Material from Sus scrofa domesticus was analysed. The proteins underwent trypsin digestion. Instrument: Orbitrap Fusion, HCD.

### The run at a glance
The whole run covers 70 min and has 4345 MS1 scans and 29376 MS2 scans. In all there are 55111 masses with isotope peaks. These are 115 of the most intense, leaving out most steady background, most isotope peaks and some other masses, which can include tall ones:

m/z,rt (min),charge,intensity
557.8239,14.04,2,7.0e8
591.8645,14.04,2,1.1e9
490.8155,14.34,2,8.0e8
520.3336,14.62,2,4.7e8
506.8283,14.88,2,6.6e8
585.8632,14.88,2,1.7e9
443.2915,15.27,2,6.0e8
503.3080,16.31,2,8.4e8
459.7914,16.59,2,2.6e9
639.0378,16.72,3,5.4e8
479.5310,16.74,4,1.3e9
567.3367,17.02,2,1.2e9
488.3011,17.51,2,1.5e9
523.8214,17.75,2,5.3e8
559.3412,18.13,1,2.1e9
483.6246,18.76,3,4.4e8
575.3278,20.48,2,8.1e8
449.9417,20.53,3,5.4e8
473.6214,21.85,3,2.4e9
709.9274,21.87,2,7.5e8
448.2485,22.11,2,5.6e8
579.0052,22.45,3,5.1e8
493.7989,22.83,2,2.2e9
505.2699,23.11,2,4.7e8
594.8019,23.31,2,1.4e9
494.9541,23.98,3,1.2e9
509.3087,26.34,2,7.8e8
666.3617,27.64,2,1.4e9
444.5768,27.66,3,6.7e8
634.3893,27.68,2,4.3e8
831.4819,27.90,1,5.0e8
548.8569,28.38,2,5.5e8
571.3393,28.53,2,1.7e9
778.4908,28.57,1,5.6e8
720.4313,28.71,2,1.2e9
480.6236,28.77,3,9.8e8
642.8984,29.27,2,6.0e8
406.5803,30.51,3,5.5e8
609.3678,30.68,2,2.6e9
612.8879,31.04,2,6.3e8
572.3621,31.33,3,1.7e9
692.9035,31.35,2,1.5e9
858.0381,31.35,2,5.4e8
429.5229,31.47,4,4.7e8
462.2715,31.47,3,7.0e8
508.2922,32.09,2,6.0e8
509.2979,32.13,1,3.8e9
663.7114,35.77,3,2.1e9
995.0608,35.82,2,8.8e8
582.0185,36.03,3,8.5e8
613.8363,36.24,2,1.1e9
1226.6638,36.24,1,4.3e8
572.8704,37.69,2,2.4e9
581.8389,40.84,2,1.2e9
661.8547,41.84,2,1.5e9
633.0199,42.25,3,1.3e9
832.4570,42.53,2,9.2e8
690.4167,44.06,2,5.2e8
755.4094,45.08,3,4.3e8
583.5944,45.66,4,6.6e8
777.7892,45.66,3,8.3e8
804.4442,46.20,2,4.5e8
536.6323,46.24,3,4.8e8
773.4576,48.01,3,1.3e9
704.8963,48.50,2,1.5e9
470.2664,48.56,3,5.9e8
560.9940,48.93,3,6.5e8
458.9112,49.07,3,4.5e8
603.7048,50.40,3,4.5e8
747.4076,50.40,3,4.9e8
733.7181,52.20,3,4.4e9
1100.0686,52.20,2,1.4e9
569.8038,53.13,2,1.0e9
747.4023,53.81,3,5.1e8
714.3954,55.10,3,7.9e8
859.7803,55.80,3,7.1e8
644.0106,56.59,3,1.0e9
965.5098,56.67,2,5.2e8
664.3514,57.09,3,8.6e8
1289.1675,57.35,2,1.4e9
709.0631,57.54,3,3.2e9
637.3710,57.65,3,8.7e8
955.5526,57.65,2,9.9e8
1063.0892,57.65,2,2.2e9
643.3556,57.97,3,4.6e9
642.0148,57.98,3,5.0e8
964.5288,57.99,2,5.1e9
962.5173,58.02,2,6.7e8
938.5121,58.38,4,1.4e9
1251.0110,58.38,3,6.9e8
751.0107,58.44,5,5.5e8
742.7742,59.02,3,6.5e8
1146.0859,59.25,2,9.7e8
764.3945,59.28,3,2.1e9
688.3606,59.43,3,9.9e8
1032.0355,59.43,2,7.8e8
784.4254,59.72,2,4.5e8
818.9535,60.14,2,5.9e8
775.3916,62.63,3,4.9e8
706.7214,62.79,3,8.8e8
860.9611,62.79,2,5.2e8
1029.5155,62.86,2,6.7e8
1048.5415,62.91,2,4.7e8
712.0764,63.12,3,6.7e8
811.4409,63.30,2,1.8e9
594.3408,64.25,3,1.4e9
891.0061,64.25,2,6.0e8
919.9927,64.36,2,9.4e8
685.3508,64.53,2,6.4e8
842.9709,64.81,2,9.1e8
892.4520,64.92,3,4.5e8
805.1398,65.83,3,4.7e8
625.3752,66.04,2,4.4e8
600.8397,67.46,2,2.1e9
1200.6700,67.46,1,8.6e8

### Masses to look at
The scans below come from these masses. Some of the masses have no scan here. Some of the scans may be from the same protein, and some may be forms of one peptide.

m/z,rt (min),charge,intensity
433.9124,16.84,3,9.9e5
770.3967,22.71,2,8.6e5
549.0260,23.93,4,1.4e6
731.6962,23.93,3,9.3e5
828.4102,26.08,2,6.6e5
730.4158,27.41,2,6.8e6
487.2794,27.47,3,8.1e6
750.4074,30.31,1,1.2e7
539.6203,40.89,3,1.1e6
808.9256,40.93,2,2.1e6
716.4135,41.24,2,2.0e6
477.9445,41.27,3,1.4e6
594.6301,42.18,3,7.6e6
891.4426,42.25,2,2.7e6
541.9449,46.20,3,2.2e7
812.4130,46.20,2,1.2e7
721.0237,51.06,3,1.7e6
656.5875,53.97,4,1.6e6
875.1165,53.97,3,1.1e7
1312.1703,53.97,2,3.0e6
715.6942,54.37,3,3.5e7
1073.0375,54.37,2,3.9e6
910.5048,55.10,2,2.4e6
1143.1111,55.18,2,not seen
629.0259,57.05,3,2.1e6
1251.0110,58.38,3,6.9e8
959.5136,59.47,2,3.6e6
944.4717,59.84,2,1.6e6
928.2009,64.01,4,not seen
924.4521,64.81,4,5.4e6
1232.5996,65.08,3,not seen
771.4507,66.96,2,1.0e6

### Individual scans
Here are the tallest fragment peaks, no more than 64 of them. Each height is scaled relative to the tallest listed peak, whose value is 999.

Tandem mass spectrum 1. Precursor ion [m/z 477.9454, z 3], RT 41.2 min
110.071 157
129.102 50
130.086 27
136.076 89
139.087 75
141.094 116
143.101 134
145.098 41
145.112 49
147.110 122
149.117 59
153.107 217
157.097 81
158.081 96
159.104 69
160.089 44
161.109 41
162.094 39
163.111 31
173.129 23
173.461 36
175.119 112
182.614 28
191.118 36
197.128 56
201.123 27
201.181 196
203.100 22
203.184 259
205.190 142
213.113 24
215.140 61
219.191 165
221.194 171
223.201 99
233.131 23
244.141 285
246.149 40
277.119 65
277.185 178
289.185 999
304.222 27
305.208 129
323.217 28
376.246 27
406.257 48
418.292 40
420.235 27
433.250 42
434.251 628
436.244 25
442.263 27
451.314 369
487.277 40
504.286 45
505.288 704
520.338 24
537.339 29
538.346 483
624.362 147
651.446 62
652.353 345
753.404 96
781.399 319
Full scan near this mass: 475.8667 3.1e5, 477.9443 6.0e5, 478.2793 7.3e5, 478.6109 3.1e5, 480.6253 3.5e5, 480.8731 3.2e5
Ions assigned: cleaved tag 305.208; a1 406.257; b1 434.251; y1 451.314; b2-H2O 487.277; b2 505.288; y2-H2O 520.338; y2 538.346; a3 624.362; b3 652.353; a4 753.404; b4 781.399
ID: (itraq8)-EAFEISK(itraq8)
Probability: 99%
Not ruled out: -
From: Tyrosine 3-monooxygenase/tryptophan 5-monooxygenase activation protein, beta (YWHAB, A0A0B8RVD2)

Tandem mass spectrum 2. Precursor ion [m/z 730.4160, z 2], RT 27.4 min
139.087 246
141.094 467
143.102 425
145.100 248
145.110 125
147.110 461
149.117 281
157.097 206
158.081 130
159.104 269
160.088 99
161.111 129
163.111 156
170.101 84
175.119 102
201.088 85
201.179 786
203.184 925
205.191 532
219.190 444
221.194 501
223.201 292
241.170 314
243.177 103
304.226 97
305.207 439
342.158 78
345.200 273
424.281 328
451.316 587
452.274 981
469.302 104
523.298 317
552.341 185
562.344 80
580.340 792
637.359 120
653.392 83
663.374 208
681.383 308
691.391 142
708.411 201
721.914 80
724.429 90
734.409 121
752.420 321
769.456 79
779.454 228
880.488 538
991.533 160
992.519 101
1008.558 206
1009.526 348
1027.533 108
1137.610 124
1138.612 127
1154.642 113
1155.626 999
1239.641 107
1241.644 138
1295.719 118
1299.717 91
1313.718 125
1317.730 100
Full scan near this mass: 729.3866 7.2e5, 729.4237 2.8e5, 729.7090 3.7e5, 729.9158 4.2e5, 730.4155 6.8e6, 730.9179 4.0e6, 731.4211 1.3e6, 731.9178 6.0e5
Ions assigned: a1 424.281; y1 451.316; b1 452.274; a2 552.341; y2-H2O 562.344; b2 580.340; a3 653.392; b3-H2O 663.374; b3 681.383; y3-NH3 691.391; y3 708.411; p-NH3^2+ 721.914; a4 724.429; b4-H2O 734.409; b4 752.420; y4 779.454; b5 880.488; y6 1008.558; b6 1009.526
ID: (itraq8)-FQTAQEK(itraq8)
Probability: 99%
Not ruled out: -
From: Ribosomal protein L3 like (RPL3L, A0A4X1VYX5)

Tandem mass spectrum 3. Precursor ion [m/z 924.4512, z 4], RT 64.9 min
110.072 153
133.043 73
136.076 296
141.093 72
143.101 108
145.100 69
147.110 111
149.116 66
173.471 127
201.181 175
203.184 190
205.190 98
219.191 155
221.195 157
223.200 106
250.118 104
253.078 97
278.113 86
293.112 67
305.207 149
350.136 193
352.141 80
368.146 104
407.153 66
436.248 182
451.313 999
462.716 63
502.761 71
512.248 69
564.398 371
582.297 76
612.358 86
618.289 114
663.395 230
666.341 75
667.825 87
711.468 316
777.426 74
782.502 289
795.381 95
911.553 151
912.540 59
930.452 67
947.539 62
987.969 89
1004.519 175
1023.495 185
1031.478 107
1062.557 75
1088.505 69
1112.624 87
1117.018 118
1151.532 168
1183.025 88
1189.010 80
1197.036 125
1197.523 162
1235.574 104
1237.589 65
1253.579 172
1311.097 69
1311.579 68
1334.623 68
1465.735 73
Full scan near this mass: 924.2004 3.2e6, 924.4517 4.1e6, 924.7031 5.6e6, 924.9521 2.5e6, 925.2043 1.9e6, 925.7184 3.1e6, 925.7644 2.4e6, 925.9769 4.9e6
Ions assigned: imm. H 110.072; imm. C(cam) 133.043; imm. Y 136.076; internal NY-CO 250.118; internal NY 278.113; internal YE 293.112; internal NYE 407.153; b1 436.248; y1 451.313; y2 564.398; b3 666.341; y3 711.468; y4 782.502; b4 795.381; y5 911.553; b14^2+ 930.452; b15^2+ 987.969; b6 1023.495; b16^2+ 1031.478; b17^2+ 1088.505; b18^2+ 1117.018; b19^2+ 1197.036; b8-H2O 1235.574; b8 1253.579; b9-H2O 1334.623; b10 1465.735
ID: (itraq8)-MTEEEVETVLAGHEDSNGC(cam)INYEAFLK(itraq8) as its M+1 isotope
Probability: 90%
Not ruled out: -
From: Myosin light chain 6B (MYL6B, A0A8D0SL51)

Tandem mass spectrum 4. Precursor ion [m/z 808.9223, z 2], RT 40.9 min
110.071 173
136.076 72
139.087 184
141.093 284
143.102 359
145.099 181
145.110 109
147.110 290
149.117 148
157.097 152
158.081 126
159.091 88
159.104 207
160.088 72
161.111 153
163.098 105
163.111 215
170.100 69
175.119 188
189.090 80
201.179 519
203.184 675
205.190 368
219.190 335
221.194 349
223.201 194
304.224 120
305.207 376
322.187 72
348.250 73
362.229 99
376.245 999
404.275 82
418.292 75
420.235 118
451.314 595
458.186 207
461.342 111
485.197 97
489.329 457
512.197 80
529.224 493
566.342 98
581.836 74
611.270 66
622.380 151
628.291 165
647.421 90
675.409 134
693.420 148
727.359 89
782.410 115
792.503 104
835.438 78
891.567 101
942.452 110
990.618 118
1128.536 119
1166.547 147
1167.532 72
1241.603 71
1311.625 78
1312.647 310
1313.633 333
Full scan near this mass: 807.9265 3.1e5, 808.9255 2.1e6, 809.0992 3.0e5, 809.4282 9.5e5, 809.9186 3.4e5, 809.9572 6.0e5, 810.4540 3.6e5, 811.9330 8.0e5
Ions assigned: imm. W 159.091; a1 348.250; b1 376.245; y1 451.314; a2 461.342; b2 489.329; y2 566.342; a3 647.421; b3 675.409; y4 782.410; b4 835.438; y5 942.452; y6 1128.536; b7 1166.547; y7 1241.603
ID: (itraq8)-ALWC(cam)SEDK(itraq8)
Probability: 99%
Not ruled out: -
From: Serine-threonine kinase receptor-associated protein (STRAP, A0A8D2C8Q0)

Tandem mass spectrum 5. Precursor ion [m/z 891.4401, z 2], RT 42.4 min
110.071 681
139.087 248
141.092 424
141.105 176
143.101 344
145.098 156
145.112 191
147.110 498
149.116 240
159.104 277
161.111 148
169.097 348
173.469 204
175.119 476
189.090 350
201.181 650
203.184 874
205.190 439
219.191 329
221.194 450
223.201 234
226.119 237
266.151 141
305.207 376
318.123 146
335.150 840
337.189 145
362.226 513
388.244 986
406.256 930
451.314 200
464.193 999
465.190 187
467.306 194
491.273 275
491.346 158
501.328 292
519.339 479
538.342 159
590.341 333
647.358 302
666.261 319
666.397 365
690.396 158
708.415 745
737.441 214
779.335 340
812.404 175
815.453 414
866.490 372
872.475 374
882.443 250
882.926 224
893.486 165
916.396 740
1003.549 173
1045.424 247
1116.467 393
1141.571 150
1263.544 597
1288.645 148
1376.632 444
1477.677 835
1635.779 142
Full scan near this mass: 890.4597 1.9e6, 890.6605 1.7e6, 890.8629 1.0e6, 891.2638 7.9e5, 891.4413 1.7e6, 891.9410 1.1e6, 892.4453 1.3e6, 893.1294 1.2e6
Ions assigned: imm. H 110.071; y1 175.119; y2-NH3 318.123; y2 335.150; b1 406.256; y3 464.193; a2 491.346; b2-H2O 501.328; b2 519.339; y5 666.261; b4 737.441; y6 779.335; b5 866.490; p-H2O^2+ 882.443; p-NH3^2+ 882.926; y7 916.396; b6 1003.549; y8 1045.424; y9 1116.467; y10 1263.544; y11 1376.632
ID: (itraq8)-TIFAEHLSDEC(cam)R
Probability: 99%
Not ruled out: -
From: Ribosomal protein L3 like (RPL3L, A0A4X1VYX5)

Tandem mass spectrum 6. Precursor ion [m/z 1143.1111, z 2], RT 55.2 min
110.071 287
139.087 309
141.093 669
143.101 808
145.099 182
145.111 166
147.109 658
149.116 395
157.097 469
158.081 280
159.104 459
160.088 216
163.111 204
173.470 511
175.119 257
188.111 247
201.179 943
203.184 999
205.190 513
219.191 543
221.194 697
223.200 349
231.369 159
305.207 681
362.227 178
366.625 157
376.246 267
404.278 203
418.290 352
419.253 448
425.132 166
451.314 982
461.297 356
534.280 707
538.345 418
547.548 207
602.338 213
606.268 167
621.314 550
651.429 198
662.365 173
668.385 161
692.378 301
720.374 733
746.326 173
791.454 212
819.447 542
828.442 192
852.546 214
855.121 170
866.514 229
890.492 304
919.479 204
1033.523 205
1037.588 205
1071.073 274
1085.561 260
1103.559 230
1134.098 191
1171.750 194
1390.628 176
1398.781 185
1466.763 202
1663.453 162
Ions assigned: b1 419.253; y1 451.314; b2 534.280; y2 538.345; b3 621.314; y3 651.429; a4 692.378; b4 720.374; a5 791.454; b5 819.447; b6 890.492; p-H2O^2+ 1134.098; y12 1466.763
ID: (itraq8)-NDSVVAGGGAIEMELSK(itraq8)
Probability: 99%
Not ruled out: -
From: T-complex protein 1 subunit eta (CCT7, A0A8D1JBV0)

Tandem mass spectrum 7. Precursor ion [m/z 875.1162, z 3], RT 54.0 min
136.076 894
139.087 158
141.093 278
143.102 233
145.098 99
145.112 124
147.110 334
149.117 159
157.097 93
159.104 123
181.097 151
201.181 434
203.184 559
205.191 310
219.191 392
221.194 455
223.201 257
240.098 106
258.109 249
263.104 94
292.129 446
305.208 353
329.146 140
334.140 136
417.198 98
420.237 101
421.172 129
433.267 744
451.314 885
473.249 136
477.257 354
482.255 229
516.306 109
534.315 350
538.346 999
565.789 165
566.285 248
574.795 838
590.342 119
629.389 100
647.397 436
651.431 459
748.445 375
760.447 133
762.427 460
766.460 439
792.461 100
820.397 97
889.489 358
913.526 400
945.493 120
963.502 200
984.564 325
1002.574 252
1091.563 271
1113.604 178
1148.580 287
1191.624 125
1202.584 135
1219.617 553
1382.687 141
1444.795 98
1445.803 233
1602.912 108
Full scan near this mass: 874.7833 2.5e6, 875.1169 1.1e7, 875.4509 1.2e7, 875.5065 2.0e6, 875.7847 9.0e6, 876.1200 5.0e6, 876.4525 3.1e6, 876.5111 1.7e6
Ions assigned: imm. Y 136.076; internal QE-H2O 240.098; internal QE 258.109; internal FD 263.104; internal YQ 292.129; internal QEA 329.146; internal AFD 334.140; internal YQE 421.172; b1 433.267; y1 451.314; b2-H2O 516.306; b2 534.315; y2 538.346; b3-H2O 629.389; b3 647.397; y3 651.431; y4-H2O 748.445; b4 762.427; y4 766.460; y5 913.526; b6-H2O 945.493; b6 963.502; y6 984.564; b7 1091.563; y7 1113.604; b8 1148.580; a9 1191.624; b9-NH3 1202.584; b9 1219.617; b10 1382.687
ID: (itraq8)-QTIDNSQGAYQEAFDISK(itraq8)
Probability: 99%
Not ruled out: -
From: a variant or close relative of Tyrosine 3-monooxygenase/tryptophan 5-monooxygenase activation protein, beta (YWHAB, A0A0B8RVD2)

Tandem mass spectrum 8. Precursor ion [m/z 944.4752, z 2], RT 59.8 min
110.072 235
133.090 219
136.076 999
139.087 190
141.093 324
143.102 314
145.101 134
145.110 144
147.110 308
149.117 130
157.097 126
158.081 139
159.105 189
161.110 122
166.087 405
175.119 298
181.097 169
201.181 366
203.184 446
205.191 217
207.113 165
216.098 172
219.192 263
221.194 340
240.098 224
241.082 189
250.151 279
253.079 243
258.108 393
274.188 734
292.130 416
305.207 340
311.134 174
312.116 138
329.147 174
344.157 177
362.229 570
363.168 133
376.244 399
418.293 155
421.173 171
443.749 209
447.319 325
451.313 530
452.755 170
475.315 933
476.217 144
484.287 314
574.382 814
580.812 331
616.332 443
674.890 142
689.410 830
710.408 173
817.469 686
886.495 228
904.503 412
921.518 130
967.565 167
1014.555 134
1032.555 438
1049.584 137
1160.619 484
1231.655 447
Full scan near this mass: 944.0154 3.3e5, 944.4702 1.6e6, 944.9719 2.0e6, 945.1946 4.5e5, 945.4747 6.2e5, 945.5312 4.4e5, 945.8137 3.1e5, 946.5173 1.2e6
Ions assigned: imm. Y 136.076; y1 166.087; internal QEA-H2O 311.134; internal QEA 329.147; internal QSQ 344.157; b1 362.229; internal YQE 421.173; a2 447.319; b2 475.315; y4-H2O 476.217; b3 574.382; b4 689.410; b5 817.469; b6-H2O 886.495; b6 904.503; b7-H2O 1014.555; b7 1032.555; b8 1160.619; b9 1231.655
ID: (itraq8)-GIVDQSQQAYQEAF
Probability: 99%
Not ruled out: -
From: a variant or close relative of Tyrosine 3-monooxygenase/tryptophan 5-monooxygenase activation protein, beta (YWHAB, A0A0B8RVD2)

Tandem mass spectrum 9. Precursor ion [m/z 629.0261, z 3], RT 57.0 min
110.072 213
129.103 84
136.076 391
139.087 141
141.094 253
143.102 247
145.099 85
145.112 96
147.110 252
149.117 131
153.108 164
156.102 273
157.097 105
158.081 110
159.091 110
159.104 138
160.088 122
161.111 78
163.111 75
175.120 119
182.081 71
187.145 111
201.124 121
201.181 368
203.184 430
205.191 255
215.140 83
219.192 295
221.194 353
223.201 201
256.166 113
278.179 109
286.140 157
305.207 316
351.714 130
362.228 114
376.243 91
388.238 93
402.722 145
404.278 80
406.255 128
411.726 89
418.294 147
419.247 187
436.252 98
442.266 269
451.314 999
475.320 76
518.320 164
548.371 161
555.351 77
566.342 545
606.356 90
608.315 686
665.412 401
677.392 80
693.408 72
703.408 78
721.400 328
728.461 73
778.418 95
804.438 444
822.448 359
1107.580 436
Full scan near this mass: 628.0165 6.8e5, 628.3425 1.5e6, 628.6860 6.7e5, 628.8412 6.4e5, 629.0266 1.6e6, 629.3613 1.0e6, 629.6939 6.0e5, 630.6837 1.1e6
Ions assigned: internal LGD 286.140; b1 406.255; y1 451.314; y2 566.342; b3 608.315; y3 665.412; a4 693.408; b4 721.400; b5-H2O 804.438; b5 822.448; b8 1107.580
ID: (itraq8)-TSDLTLGDIVDK(itraq8)
Probability: 99%
Not ruled out: -
From: Peroxisomal bifunctional enzyme (EHHADH, A0A8D1PFI4)

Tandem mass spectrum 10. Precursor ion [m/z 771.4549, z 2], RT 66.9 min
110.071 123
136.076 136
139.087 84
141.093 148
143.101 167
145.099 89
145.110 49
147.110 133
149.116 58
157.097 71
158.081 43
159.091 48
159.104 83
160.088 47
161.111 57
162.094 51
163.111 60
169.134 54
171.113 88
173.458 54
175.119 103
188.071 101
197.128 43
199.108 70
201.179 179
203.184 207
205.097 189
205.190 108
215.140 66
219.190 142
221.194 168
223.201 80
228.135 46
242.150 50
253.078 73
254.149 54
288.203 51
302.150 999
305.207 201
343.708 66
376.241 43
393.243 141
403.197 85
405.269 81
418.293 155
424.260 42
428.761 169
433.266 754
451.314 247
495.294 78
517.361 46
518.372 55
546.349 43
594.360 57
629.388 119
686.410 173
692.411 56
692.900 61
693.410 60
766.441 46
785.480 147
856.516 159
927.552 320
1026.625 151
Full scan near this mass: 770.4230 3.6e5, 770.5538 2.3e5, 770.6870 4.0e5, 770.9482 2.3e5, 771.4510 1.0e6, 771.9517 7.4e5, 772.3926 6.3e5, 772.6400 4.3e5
Ions assigned: internal VG 157.097; imm. W 159.091; internal PV-CO 169.134; internal VA 171.113; internal PV 197.128; internal TP 199.108; y1 205.097; internal IT 215.140; internal GVA 228.135; internal VAA 242.150; internal PVG 254.149; y2 302.150; y3 403.197; a1 405.269; b1 433.266; internal PVGVAA 495.294; b3 629.388; b4 686.410; b5 785.480; b6 856.516; b7 927.552; b8 1026.625
ID: (itraq8)-QPVGVAAVITPW
Probability: 99%
Not ruled out: -
From: Succinate-semialdehyde dehydrogenase (A0A8D1H8T6)

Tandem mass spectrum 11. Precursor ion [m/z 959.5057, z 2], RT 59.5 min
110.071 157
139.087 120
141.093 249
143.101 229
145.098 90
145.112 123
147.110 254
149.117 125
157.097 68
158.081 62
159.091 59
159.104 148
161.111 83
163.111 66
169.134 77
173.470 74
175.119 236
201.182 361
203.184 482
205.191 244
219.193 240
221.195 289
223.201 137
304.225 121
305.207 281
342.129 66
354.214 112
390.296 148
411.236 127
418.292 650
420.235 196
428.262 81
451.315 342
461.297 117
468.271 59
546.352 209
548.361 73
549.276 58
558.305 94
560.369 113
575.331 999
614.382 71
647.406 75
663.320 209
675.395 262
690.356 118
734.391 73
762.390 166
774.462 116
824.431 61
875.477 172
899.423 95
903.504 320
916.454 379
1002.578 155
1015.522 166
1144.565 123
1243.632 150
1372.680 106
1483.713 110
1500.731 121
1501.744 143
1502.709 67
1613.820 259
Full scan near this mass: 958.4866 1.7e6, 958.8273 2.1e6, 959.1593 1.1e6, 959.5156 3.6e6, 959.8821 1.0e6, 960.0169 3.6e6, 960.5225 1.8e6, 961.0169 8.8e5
Ions assigned: y1 175.119; internal PED 342.129; y3-NH3 354.214; y4-NH3 411.236; b1 418.292; y4 428.262; b2 546.352; y5-NH3 558.305; y5 575.331; a3 647.406; b3 675.395; y6 690.356; b4 774.462; y8-NH3 899.423; b5 903.504; y8 916.454; b6 1002.578; y9 1015.522; y10 1144.565; y11 1243.632; y12 1372.680; y13-NH3 1483.713; y13 1500.731; y13 13C 1501.744
ID: (itraq8)-LQEVEVPEDFGPVR
Probability: 99%
Not ruled out: -
From: EMAP like 2 (EML2, A0A4X1VWI6)

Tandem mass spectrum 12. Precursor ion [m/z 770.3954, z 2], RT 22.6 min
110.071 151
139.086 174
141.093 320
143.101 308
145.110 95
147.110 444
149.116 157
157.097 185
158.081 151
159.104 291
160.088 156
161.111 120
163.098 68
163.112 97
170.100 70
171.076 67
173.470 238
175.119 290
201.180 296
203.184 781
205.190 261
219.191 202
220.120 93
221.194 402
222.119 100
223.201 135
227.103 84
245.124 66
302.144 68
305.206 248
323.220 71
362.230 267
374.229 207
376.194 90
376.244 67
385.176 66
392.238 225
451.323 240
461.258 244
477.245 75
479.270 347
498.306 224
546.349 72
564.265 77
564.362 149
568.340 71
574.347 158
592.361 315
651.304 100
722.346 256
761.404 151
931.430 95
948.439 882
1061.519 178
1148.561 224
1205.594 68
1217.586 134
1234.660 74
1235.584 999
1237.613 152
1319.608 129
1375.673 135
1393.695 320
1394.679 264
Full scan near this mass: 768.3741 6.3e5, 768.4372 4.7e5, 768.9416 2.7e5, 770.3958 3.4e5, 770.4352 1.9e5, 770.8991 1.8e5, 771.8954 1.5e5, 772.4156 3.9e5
Ions assigned: y1 175.119; y2-NH3 245.124; y3-NH3 302.144; y4 376.194; b1 392.238; b2-H2O 461.258; y5 477.245; b2 479.270; y6 564.265; a3 564.362; b3-H2O 574.347; b3 592.361; y7 651.304; y8 722.346; p-H2O^2+ 761.404; y10-NH3 931.430; y10 948.439; y11 1061.519; y12 1148.561
ID: (itraq8)-SSLPEASSTGGSR
Probability: 99%
Not ruled out: -
From: DUF4585 domain-containing protein (A0A8D1SRE8)

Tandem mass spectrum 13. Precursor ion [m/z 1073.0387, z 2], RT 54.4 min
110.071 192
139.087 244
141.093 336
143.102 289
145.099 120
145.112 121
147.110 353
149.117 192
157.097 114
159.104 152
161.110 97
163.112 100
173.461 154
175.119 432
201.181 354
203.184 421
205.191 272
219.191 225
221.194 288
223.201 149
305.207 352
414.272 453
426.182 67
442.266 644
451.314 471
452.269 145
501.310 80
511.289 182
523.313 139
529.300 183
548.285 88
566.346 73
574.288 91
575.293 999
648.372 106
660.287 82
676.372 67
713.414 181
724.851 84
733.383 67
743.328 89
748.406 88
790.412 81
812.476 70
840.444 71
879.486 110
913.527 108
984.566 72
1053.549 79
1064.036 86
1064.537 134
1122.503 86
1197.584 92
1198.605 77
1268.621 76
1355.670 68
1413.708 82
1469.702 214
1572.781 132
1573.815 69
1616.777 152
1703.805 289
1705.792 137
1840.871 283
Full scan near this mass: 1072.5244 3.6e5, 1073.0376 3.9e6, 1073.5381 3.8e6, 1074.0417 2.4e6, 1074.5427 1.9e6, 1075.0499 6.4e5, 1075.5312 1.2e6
Ions assigned: imm. H 110.071; y1 175.119; a1 414.272; b1 442.266; a2 501.310; b2-H2O 511.289; b2 529.300; y4 548.285; b10^2+ 575.293; a3 648.372; b3 676.372; b4 733.383; y6 748.406; b5 790.412; y9 1053.549; p-H2O^2+ 1064.036; p-NH3^2+ 1064.537; y11 1197.584; y13 1355.670; y15 1469.702; y16 1616.777; y17 1703.805
ID: (itraq8)-HSFGGGTGSGFTSLLMER
Probability: 99%
Not ruled out: -
From: Tubulin alpha-1B chain (TUBA1B, Q2XVP4) (or a close relative)

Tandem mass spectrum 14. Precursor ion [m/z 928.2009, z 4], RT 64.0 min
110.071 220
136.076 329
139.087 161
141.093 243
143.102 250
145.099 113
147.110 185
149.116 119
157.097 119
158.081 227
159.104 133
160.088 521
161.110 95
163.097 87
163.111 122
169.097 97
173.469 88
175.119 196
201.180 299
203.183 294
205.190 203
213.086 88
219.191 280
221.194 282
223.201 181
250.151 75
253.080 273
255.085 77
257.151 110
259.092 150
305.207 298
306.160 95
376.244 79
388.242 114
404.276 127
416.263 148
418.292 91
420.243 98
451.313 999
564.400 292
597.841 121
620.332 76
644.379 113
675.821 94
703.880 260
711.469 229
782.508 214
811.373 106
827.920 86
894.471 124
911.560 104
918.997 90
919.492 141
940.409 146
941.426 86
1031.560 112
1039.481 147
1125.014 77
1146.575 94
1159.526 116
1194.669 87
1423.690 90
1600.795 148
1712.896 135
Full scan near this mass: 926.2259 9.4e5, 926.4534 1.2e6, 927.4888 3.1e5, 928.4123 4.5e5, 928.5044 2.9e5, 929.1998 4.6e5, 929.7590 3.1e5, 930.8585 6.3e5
Ions assigned: imm. H 110.071; imm. Y 136.076; y1 451.313; y2 564.400; y3 711.469; y4 782.508; b4 811.373; y5 911.560; b5 940.409; b6 1039.481; b18^2+ 1125.014
ID: (itraq8)-M(ox)TEEEVETVLAGHEDSNGC(cam)INYEAFLK(itraq8)
Probability: 90%
Not ruled out: -
From: Myosin light chain 6B (MYL6B, A0A8D0SL51)

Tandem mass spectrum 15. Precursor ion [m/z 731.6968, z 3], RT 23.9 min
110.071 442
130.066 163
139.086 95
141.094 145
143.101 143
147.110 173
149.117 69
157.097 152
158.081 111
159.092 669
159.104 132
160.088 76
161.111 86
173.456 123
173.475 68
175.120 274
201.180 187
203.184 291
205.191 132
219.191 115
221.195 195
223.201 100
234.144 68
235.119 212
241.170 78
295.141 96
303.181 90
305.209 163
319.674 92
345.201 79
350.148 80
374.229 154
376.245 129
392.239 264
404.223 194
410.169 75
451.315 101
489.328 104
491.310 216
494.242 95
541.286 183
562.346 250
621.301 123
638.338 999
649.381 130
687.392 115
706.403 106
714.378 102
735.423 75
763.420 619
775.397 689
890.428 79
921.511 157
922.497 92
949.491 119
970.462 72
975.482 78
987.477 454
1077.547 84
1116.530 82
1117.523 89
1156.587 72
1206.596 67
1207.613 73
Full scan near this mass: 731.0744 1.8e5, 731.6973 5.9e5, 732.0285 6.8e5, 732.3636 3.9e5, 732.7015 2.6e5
Ions assigned: imm. H 110.071; imm. W 159.092; y1 175.120; internal HP 235.119; y2 303.181; y5^2+ 319.674; internal PDH 350.148; b1 392.239; y3 404.223; b2 491.310; y8^2+ 494.242; y4 541.286; b3 562.346; y5-NH3 621.301; y5 638.338; b4 649.381; b5 706.403; b6 763.420; y6 775.397; y7 890.428; a7 921.511; b7 949.491; y8-NH3 970.462; y8 987.477; b8 1077.547; y9 1116.530; b9 1206.596
ID: (itraq8)-SVASGGWQEPDHPHTQR
Probability: 99%
Not ruled out: -
From: Dynactin subunit 4 (DCTN4, A0A4X1TB62)

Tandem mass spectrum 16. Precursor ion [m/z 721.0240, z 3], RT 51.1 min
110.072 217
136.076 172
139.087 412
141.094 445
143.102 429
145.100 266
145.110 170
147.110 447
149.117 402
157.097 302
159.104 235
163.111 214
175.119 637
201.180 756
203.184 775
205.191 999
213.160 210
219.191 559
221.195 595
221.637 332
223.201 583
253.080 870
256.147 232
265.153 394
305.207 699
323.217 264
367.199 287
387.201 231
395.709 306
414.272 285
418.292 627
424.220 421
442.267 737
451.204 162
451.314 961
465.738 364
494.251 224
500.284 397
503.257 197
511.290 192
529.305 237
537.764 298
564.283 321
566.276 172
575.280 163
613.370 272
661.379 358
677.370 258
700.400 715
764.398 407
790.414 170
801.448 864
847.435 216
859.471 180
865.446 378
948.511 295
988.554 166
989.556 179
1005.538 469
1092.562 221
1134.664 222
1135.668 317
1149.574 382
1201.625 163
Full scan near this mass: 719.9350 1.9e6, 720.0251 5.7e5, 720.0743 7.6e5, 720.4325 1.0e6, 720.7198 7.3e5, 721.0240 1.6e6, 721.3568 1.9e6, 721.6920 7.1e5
Against scan 13, this peptide measures about 15.99 Da heavier. Recurring here: scan 13's b1, b2, b5, b10^2+ and y1. Moved by the same mass: that scan's y4 to 564.283, y6 to 764.398.
Ions assigned: imm. H 110.072; y1 175.119; b1^2+ 221.637; b2-H2O^2+ 256.147; b2^2+ 265.153; b4^2+ 367.199; y3-CH4SO 387.201; b5^2+ 395.709; a1 414.272; b6^2+ 424.220; b1 442.267; y3 451.204; b7-H2O^2+ 465.738; b8-H2O^2+ 494.251; y4-CH4SO 500.284; b8^2+ 503.257; b2-H2O 511.290; b2 529.305; b9-H2O^2+ 537.764; y4 564.283; b10-H2O^2+ 566.276; b10^2+ 575.280; y5-CH4SO 613.370; y5 677.370; y6-CH4SO 700.400; y6 764.398; b5 790.414; y7-CH4SO 801.448; b6 847.435; y7 865.446; y8-CH4SO 948.511; y9-CH4SO 1005.538; y10-CH4SO 1092.562; b10 1149.574
ID: (itraq8)-HSFGGGTGSGFTSLLM(ox)ER
Probability: 99%
Not ruled out: -
From: Tubulin alpha-1B chain (TUBA1B, Q2XVP4) (or a close relative)

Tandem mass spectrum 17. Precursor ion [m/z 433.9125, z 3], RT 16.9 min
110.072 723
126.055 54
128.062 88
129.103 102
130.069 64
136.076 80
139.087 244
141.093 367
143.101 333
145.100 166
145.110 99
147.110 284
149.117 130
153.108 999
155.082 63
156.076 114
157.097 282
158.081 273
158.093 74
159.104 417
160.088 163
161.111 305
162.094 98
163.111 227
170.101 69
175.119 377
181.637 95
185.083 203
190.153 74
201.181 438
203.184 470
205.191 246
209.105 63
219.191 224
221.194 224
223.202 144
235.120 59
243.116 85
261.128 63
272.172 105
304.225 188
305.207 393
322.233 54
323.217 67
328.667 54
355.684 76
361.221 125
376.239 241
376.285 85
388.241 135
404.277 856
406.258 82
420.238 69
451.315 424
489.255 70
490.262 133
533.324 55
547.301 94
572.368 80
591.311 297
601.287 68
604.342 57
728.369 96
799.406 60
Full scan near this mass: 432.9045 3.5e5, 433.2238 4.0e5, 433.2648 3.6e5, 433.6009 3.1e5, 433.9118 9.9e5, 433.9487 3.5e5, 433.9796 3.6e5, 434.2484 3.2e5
Ions assigned: imm. H 110.072; y1-NH3 158.093; y1 175.119; y6-H2O^2+ 355.684; y3 361.221; a1 376.285; b1 404.277; y4 490.262; b3 572.368; y5 591.311; y6 728.369; y7 799.406
ID: (itraq8)-VPAHTESVR
Probability: 99%
Not ruled out: -
From: Vasodilator-stimulated phosphoprotein (VASP, A0A8D1F6U7)

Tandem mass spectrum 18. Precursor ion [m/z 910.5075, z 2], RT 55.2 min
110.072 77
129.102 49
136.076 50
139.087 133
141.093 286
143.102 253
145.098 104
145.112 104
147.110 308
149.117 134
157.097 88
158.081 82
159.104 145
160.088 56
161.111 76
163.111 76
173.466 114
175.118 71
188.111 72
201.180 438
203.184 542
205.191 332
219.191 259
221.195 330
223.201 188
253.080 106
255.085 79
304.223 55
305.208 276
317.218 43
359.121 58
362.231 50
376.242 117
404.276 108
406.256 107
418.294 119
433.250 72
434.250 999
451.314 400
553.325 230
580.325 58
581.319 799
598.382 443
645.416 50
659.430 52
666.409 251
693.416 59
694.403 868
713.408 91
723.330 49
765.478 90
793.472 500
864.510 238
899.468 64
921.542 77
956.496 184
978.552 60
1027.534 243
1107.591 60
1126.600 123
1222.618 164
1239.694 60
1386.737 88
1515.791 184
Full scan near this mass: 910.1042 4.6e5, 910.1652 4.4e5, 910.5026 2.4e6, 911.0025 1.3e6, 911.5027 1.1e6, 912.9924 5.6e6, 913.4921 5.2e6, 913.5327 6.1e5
Ions assigned: cleaved tag 305.208; a1 406.256; b1 434.250; y1 451.314; a2 553.325; b2 581.319; y2 598.382; a3 666.409; b3 694.403; y3 713.408; a4 765.478; b4 793.472; b5 864.510; y5 899.468; b6 921.542; y6 956.496; b7 978.552; y7 1027.534; b8 1107.591; y8 1126.600; b9 1222.618; y9 1239.694; y10 1386.737
ID: (itraq8)-EFLVAGGEDFK(itraq8)
Probability: 99%
Not ruled out: -
From: Serine-threonine kinase receptor-associated protein (STRAP, A0A8D2C8Q0)

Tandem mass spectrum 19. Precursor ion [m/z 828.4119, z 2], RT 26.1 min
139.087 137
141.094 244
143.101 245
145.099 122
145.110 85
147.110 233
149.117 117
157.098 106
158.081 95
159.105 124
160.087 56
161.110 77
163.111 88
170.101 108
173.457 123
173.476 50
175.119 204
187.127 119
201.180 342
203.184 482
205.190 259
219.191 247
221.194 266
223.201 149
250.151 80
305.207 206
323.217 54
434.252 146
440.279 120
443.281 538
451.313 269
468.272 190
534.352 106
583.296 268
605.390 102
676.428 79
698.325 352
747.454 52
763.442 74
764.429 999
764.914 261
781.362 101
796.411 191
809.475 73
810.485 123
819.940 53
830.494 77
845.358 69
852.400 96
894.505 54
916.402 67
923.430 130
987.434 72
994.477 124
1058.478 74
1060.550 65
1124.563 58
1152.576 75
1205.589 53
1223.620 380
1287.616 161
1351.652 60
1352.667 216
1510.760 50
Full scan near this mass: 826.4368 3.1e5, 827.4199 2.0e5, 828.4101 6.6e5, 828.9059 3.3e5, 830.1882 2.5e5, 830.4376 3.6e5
Ions assigned: cleaved tag 305.207; a1 440.279; y1 451.313; b1 468.272; y2-CH4SO 534.352; b2 583.296; y3-CH4SO 605.390; y4-CH4SO 676.428; b3 698.325; b4-CH4SO 781.362; p-CH4SO^2+ 796.411; b4 845.358; b5-CH4SO 852.400; b5 916.402; b6-CH4SO 923.430; b6 987.434; b7-CH4SO 994.477; b7 1058.478
ID: (itraq8)-YDDM(ox)AAAM(ox)K(itraq8)
Probability: 90%
Not ruled out: -
From: Tyrosine 3-monooxygenase/tryptophan 5-monooxygenase activation protein, beta (YWHAB, A0A0B8RVD2)

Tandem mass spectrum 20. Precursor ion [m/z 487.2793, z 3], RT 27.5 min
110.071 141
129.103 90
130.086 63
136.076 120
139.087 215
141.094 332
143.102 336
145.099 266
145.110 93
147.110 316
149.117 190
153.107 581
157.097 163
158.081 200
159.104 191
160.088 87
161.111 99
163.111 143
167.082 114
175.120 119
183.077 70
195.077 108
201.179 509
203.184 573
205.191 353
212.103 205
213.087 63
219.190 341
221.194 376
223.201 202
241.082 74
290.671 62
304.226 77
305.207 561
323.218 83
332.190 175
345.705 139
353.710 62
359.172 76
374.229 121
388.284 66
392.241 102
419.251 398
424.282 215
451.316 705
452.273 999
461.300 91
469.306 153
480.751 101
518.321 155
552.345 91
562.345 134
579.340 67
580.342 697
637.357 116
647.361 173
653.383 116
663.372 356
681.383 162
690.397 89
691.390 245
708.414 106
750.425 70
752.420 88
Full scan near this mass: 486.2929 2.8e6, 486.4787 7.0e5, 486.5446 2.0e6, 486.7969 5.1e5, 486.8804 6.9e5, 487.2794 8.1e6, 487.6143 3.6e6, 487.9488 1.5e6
Same neutral mass as scan 2, in a different charge state and at about the same time. Shared peaks include scan 2's b2, b3, b4, y1 and y3.
Ions assigned: y3-H2O^2+ 345.705; a1 424.282; y1 451.316; a2 552.345; y2-H2O 562.345; b2 580.342; a3 653.383; b3-H2O 663.372; b3 681.383; y3-NH3 691.390; y3 708.414; b4 752.420
ID: (itraq8)-FQTAQEK(itraq8)
Probability: 99%
Not ruled out: -
From: Ribosomal protein L3 like (RPL3L, A0A4X1VYX5)

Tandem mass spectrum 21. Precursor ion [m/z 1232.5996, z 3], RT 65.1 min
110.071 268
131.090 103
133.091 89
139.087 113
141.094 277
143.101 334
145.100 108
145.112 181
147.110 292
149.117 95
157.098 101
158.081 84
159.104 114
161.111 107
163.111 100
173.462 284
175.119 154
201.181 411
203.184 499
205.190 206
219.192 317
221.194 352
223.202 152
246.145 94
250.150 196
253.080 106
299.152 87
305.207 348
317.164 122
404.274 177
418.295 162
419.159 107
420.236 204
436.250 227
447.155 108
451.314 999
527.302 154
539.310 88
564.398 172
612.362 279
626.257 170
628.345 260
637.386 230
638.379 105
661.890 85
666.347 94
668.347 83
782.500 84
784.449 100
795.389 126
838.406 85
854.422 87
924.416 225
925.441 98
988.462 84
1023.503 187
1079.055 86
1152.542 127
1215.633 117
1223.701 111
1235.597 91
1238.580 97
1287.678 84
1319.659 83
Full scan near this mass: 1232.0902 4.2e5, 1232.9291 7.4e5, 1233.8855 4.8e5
Ions assigned: imm. H 110.071; b1 436.250; y1 451.314; y2 564.398; b3 666.347; y4 782.500; b4 795.389; b5 924.416; b6 1023.503; b7 1152.542; b8-H2O 1235.597
ID: (itraq8)-MTEEEVETVLAGHEDSNGC(cam)INYEAFLK(itraq8) as its M+2 isotope
Probability: 70%
Not ruled out: (itraq8)-MTEEEVETVLAGHEDSN(deam)GC(cam)INYEAFLK(itraq8) as its M+1 isotope [15%]
A deamidated peptide is hard to tell from a heavier isotope of the unmodified one.
From: Myosin light chain 6B (MYL6B, A0A8D0SL51)

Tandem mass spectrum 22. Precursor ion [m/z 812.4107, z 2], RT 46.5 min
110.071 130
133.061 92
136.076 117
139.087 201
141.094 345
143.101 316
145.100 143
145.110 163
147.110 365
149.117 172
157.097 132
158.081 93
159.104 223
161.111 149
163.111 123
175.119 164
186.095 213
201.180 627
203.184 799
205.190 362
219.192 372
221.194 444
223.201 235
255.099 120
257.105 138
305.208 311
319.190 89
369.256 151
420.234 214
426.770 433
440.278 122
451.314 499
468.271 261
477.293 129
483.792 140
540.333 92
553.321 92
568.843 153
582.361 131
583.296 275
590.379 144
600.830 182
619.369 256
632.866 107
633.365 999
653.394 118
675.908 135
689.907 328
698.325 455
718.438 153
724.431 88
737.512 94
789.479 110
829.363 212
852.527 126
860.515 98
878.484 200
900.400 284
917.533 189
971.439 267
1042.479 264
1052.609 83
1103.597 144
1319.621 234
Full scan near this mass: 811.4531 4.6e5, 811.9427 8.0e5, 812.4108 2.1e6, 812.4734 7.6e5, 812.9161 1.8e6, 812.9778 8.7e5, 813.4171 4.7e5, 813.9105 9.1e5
Against scan 19, the neutral mass is about 32.00 Da lighter. Recurring here: scan 19's b1, b2, b3 and y1.
Ions assigned: imm. Y 136.076; cleaved tag 305.208; a1 440.278; y1 451.314; b1 468.271; y2 582.361; b2 583.296; y3 653.394; b3 698.325; y4 724.431; b4 829.363; b5 900.400; b6 971.439; b7 1042.479
ID: (itraq8)-YDDMAAAMK(itraq8)
Probability: 99%
Not ruled out: -
From: Tyrosine 3-monooxygenase/tryptophan 5-monooxygenase activation protein, beta (YWHAB, A0A0B8RVD2)

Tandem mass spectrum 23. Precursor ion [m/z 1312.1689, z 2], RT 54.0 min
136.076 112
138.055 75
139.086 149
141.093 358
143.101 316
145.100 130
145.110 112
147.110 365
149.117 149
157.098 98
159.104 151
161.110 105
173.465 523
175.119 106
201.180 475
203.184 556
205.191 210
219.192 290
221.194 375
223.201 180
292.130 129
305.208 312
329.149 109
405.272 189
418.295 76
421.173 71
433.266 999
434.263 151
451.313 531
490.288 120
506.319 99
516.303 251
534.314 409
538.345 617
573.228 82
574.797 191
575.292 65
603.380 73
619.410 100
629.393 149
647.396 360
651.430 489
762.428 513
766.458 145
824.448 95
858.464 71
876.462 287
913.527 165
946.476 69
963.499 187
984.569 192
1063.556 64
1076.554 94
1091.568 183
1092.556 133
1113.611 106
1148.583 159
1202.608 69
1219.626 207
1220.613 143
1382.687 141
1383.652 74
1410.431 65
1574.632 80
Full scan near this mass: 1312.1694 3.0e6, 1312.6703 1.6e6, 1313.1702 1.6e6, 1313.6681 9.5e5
Same neutral mass as scan 7, at another charge and at about the same time. Recurring here: scan 7's b10, y1, y2, y3, y4, y5, y6 and y7.
Ions assigned: imm. Y 136.076; internal YQ 292.130; a1 405.272; internal YQE 421.173; b1 433.266; y1 451.313; a2 506.319; b2-H2O 516.303; b2 534.314; y2 538.345; a3 619.410; b3-H2O 629.393; b3 647.396; y3 651.430; b4 762.428; y4 766.458; b5-H2O 858.464; b5 876.462; y5 913.527; b6-NH3 946.476; b6 963.499; y6 984.569; b7 1091.568; y7 1113.611; b8 1148.583; b9-NH3 1202.608; b9 1219.626; b10 1382.687
ID: (itraq8)-QTIDNSQGAYQEAFDISK(itraq8)
Probability: 99%
Not ruled out: -
From: a variant or close relative of Tyrosine 3-monooxygenase/tryptophan 5-monooxygenase activation protein, beta (YWHAB, A0A0B8RVD2)

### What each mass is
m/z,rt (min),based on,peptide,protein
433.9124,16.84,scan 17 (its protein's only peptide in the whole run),(itraq8)-VPAHTESVR,VASP (rests on one peptide)
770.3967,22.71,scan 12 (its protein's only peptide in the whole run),(itraq8)-SSLPEASSTGGSR,DUF4585 domain-containing protein (A0A8D1SRE8) (rests on one peptide)
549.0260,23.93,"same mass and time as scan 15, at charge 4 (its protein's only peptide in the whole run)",(itraq8)-SVASGGWQEPDHPHTQR,DCTN4 (rests on one peptide)
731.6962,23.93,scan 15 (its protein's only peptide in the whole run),(itraq8)-SVASGGWQEPDHPHTQR,DCTN4 (rests on one peptide)
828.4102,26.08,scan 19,(itraq8)-YDDM(ox)AAAM(ox)K(itraq8),YWHAB
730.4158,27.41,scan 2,(itraq8)-FQTAQEK(itraq8),RPL3L
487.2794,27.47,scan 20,(itraq8)-FQTAQEK(itraq8),RPL3L
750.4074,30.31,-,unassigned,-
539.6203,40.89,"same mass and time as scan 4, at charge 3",(itraq8)-ALWC(cam)SEDK(itraq8),STRAP
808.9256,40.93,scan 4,(itraq8)-ALWC(cam)SEDK(itraq8),STRAP
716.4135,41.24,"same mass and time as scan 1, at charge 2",(itraq8)-EAFEISK(itraq8),YWHAB
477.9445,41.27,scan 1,(itraq8)-EAFEISK(itraq8),YWHAB
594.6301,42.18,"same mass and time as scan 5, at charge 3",(itraq8)-TIFAEHLSDEC(cam)R,RPL3L
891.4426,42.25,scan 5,(itraq8)-TIFAEHLSDEC(cam)R,RPL3L
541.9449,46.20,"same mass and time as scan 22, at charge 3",(itraq8)-YDDMAAAMK(itraq8),YWHAB
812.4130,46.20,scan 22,(itraq8)-YDDMAAAMK(itraq8),YWHAB
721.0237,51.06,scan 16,(itraq8)-HSFGGGTGSGFTSLLM(ox)ER,TUBA1B (or a close relative)
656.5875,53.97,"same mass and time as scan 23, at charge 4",(itraq8)-QTIDNSQGAYQEAFDISK(itraq8),a variant or close relative of YWHAB
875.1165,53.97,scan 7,(itraq8)-QTIDNSQGAYQEAFDISK(itraq8),a variant or close relative of YWHAB
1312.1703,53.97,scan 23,(itraq8)-QTIDNSQGAYQEAFDISK(itraq8),a variant or close relative of YWHAB
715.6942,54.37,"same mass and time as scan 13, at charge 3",(itraq8)-HSFGGGTGSGFTSLLMER,TUBA1B (or a close relative)
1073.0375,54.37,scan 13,(itraq8)-HSFGGGTGSGFTSLLMER,TUBA1B (or a close relative)
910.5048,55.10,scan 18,(itraq8)-EFLVAGGEDFK(itraq8),STRAP
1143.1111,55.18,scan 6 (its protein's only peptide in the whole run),(itraq8)-NDSVVAGGGAIEMELSK(itraq8),CCT7 (rests on one peptide)
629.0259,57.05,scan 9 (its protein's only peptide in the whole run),(itraq8)-TSDLTLGDIVDK(itraq8),EHHADH (rests on one peptide)
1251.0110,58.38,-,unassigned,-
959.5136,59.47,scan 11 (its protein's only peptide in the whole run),(itraq8)-LQEVEVPEDFGPVR,EML2 (rests on one peptide)
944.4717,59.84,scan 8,(itraq8)-GIVDQSQQAYQEAF,a variant or close relative of YWHAB
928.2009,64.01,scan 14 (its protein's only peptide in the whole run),(itraq8)-M(ox)TEEEVETVLAGHEDSNGC(cam)INYEAFLK(itraq8),MYL6B (rests on one peptide)
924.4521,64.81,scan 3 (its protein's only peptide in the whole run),(itraq8)-MTEEEVETVLAGHEDSNGC(cam)INYEAFLK(itraq8) as its M+1 isotope,MYL6B (rests on one peptide)
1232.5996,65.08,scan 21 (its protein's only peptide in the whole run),(itraq8)-MTEEEVETVLAGHEDSNGC(cam)INYEAFLK(itraq8) as its M+2 isotope (uncertain),MYL6B (rests on one peptide)
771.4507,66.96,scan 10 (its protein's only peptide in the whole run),(itraq8)-QPVGVAAVITPW,Succinate-semialdehyde dehydrogenase (A0A8D1H8T6) (rests on one peptide)

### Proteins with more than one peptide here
- Scans 1, 7, 8, 19, 22 and 23: 4 peptides of Tyrosine 3-monooxygenase/tryptophan 5-monooxygenase activation protein, beta (YWHAB, A0A0B8RVD2) or of its close relatives.
- Scans 2, 5 and 20: 2 peptides of Ribosomal protein L3 like (RPL3L, A0A4X1VYX5). These scans cover residues 105-116 and 380-386 of its 426 residues.
- Scans 4 and 18: 2 peptides of Serine-threonine kinase receptor-associated protein (STRAP, A0A8D2C8Q0). These scans cover residues 162-169 and 249-259 of its 363 residues.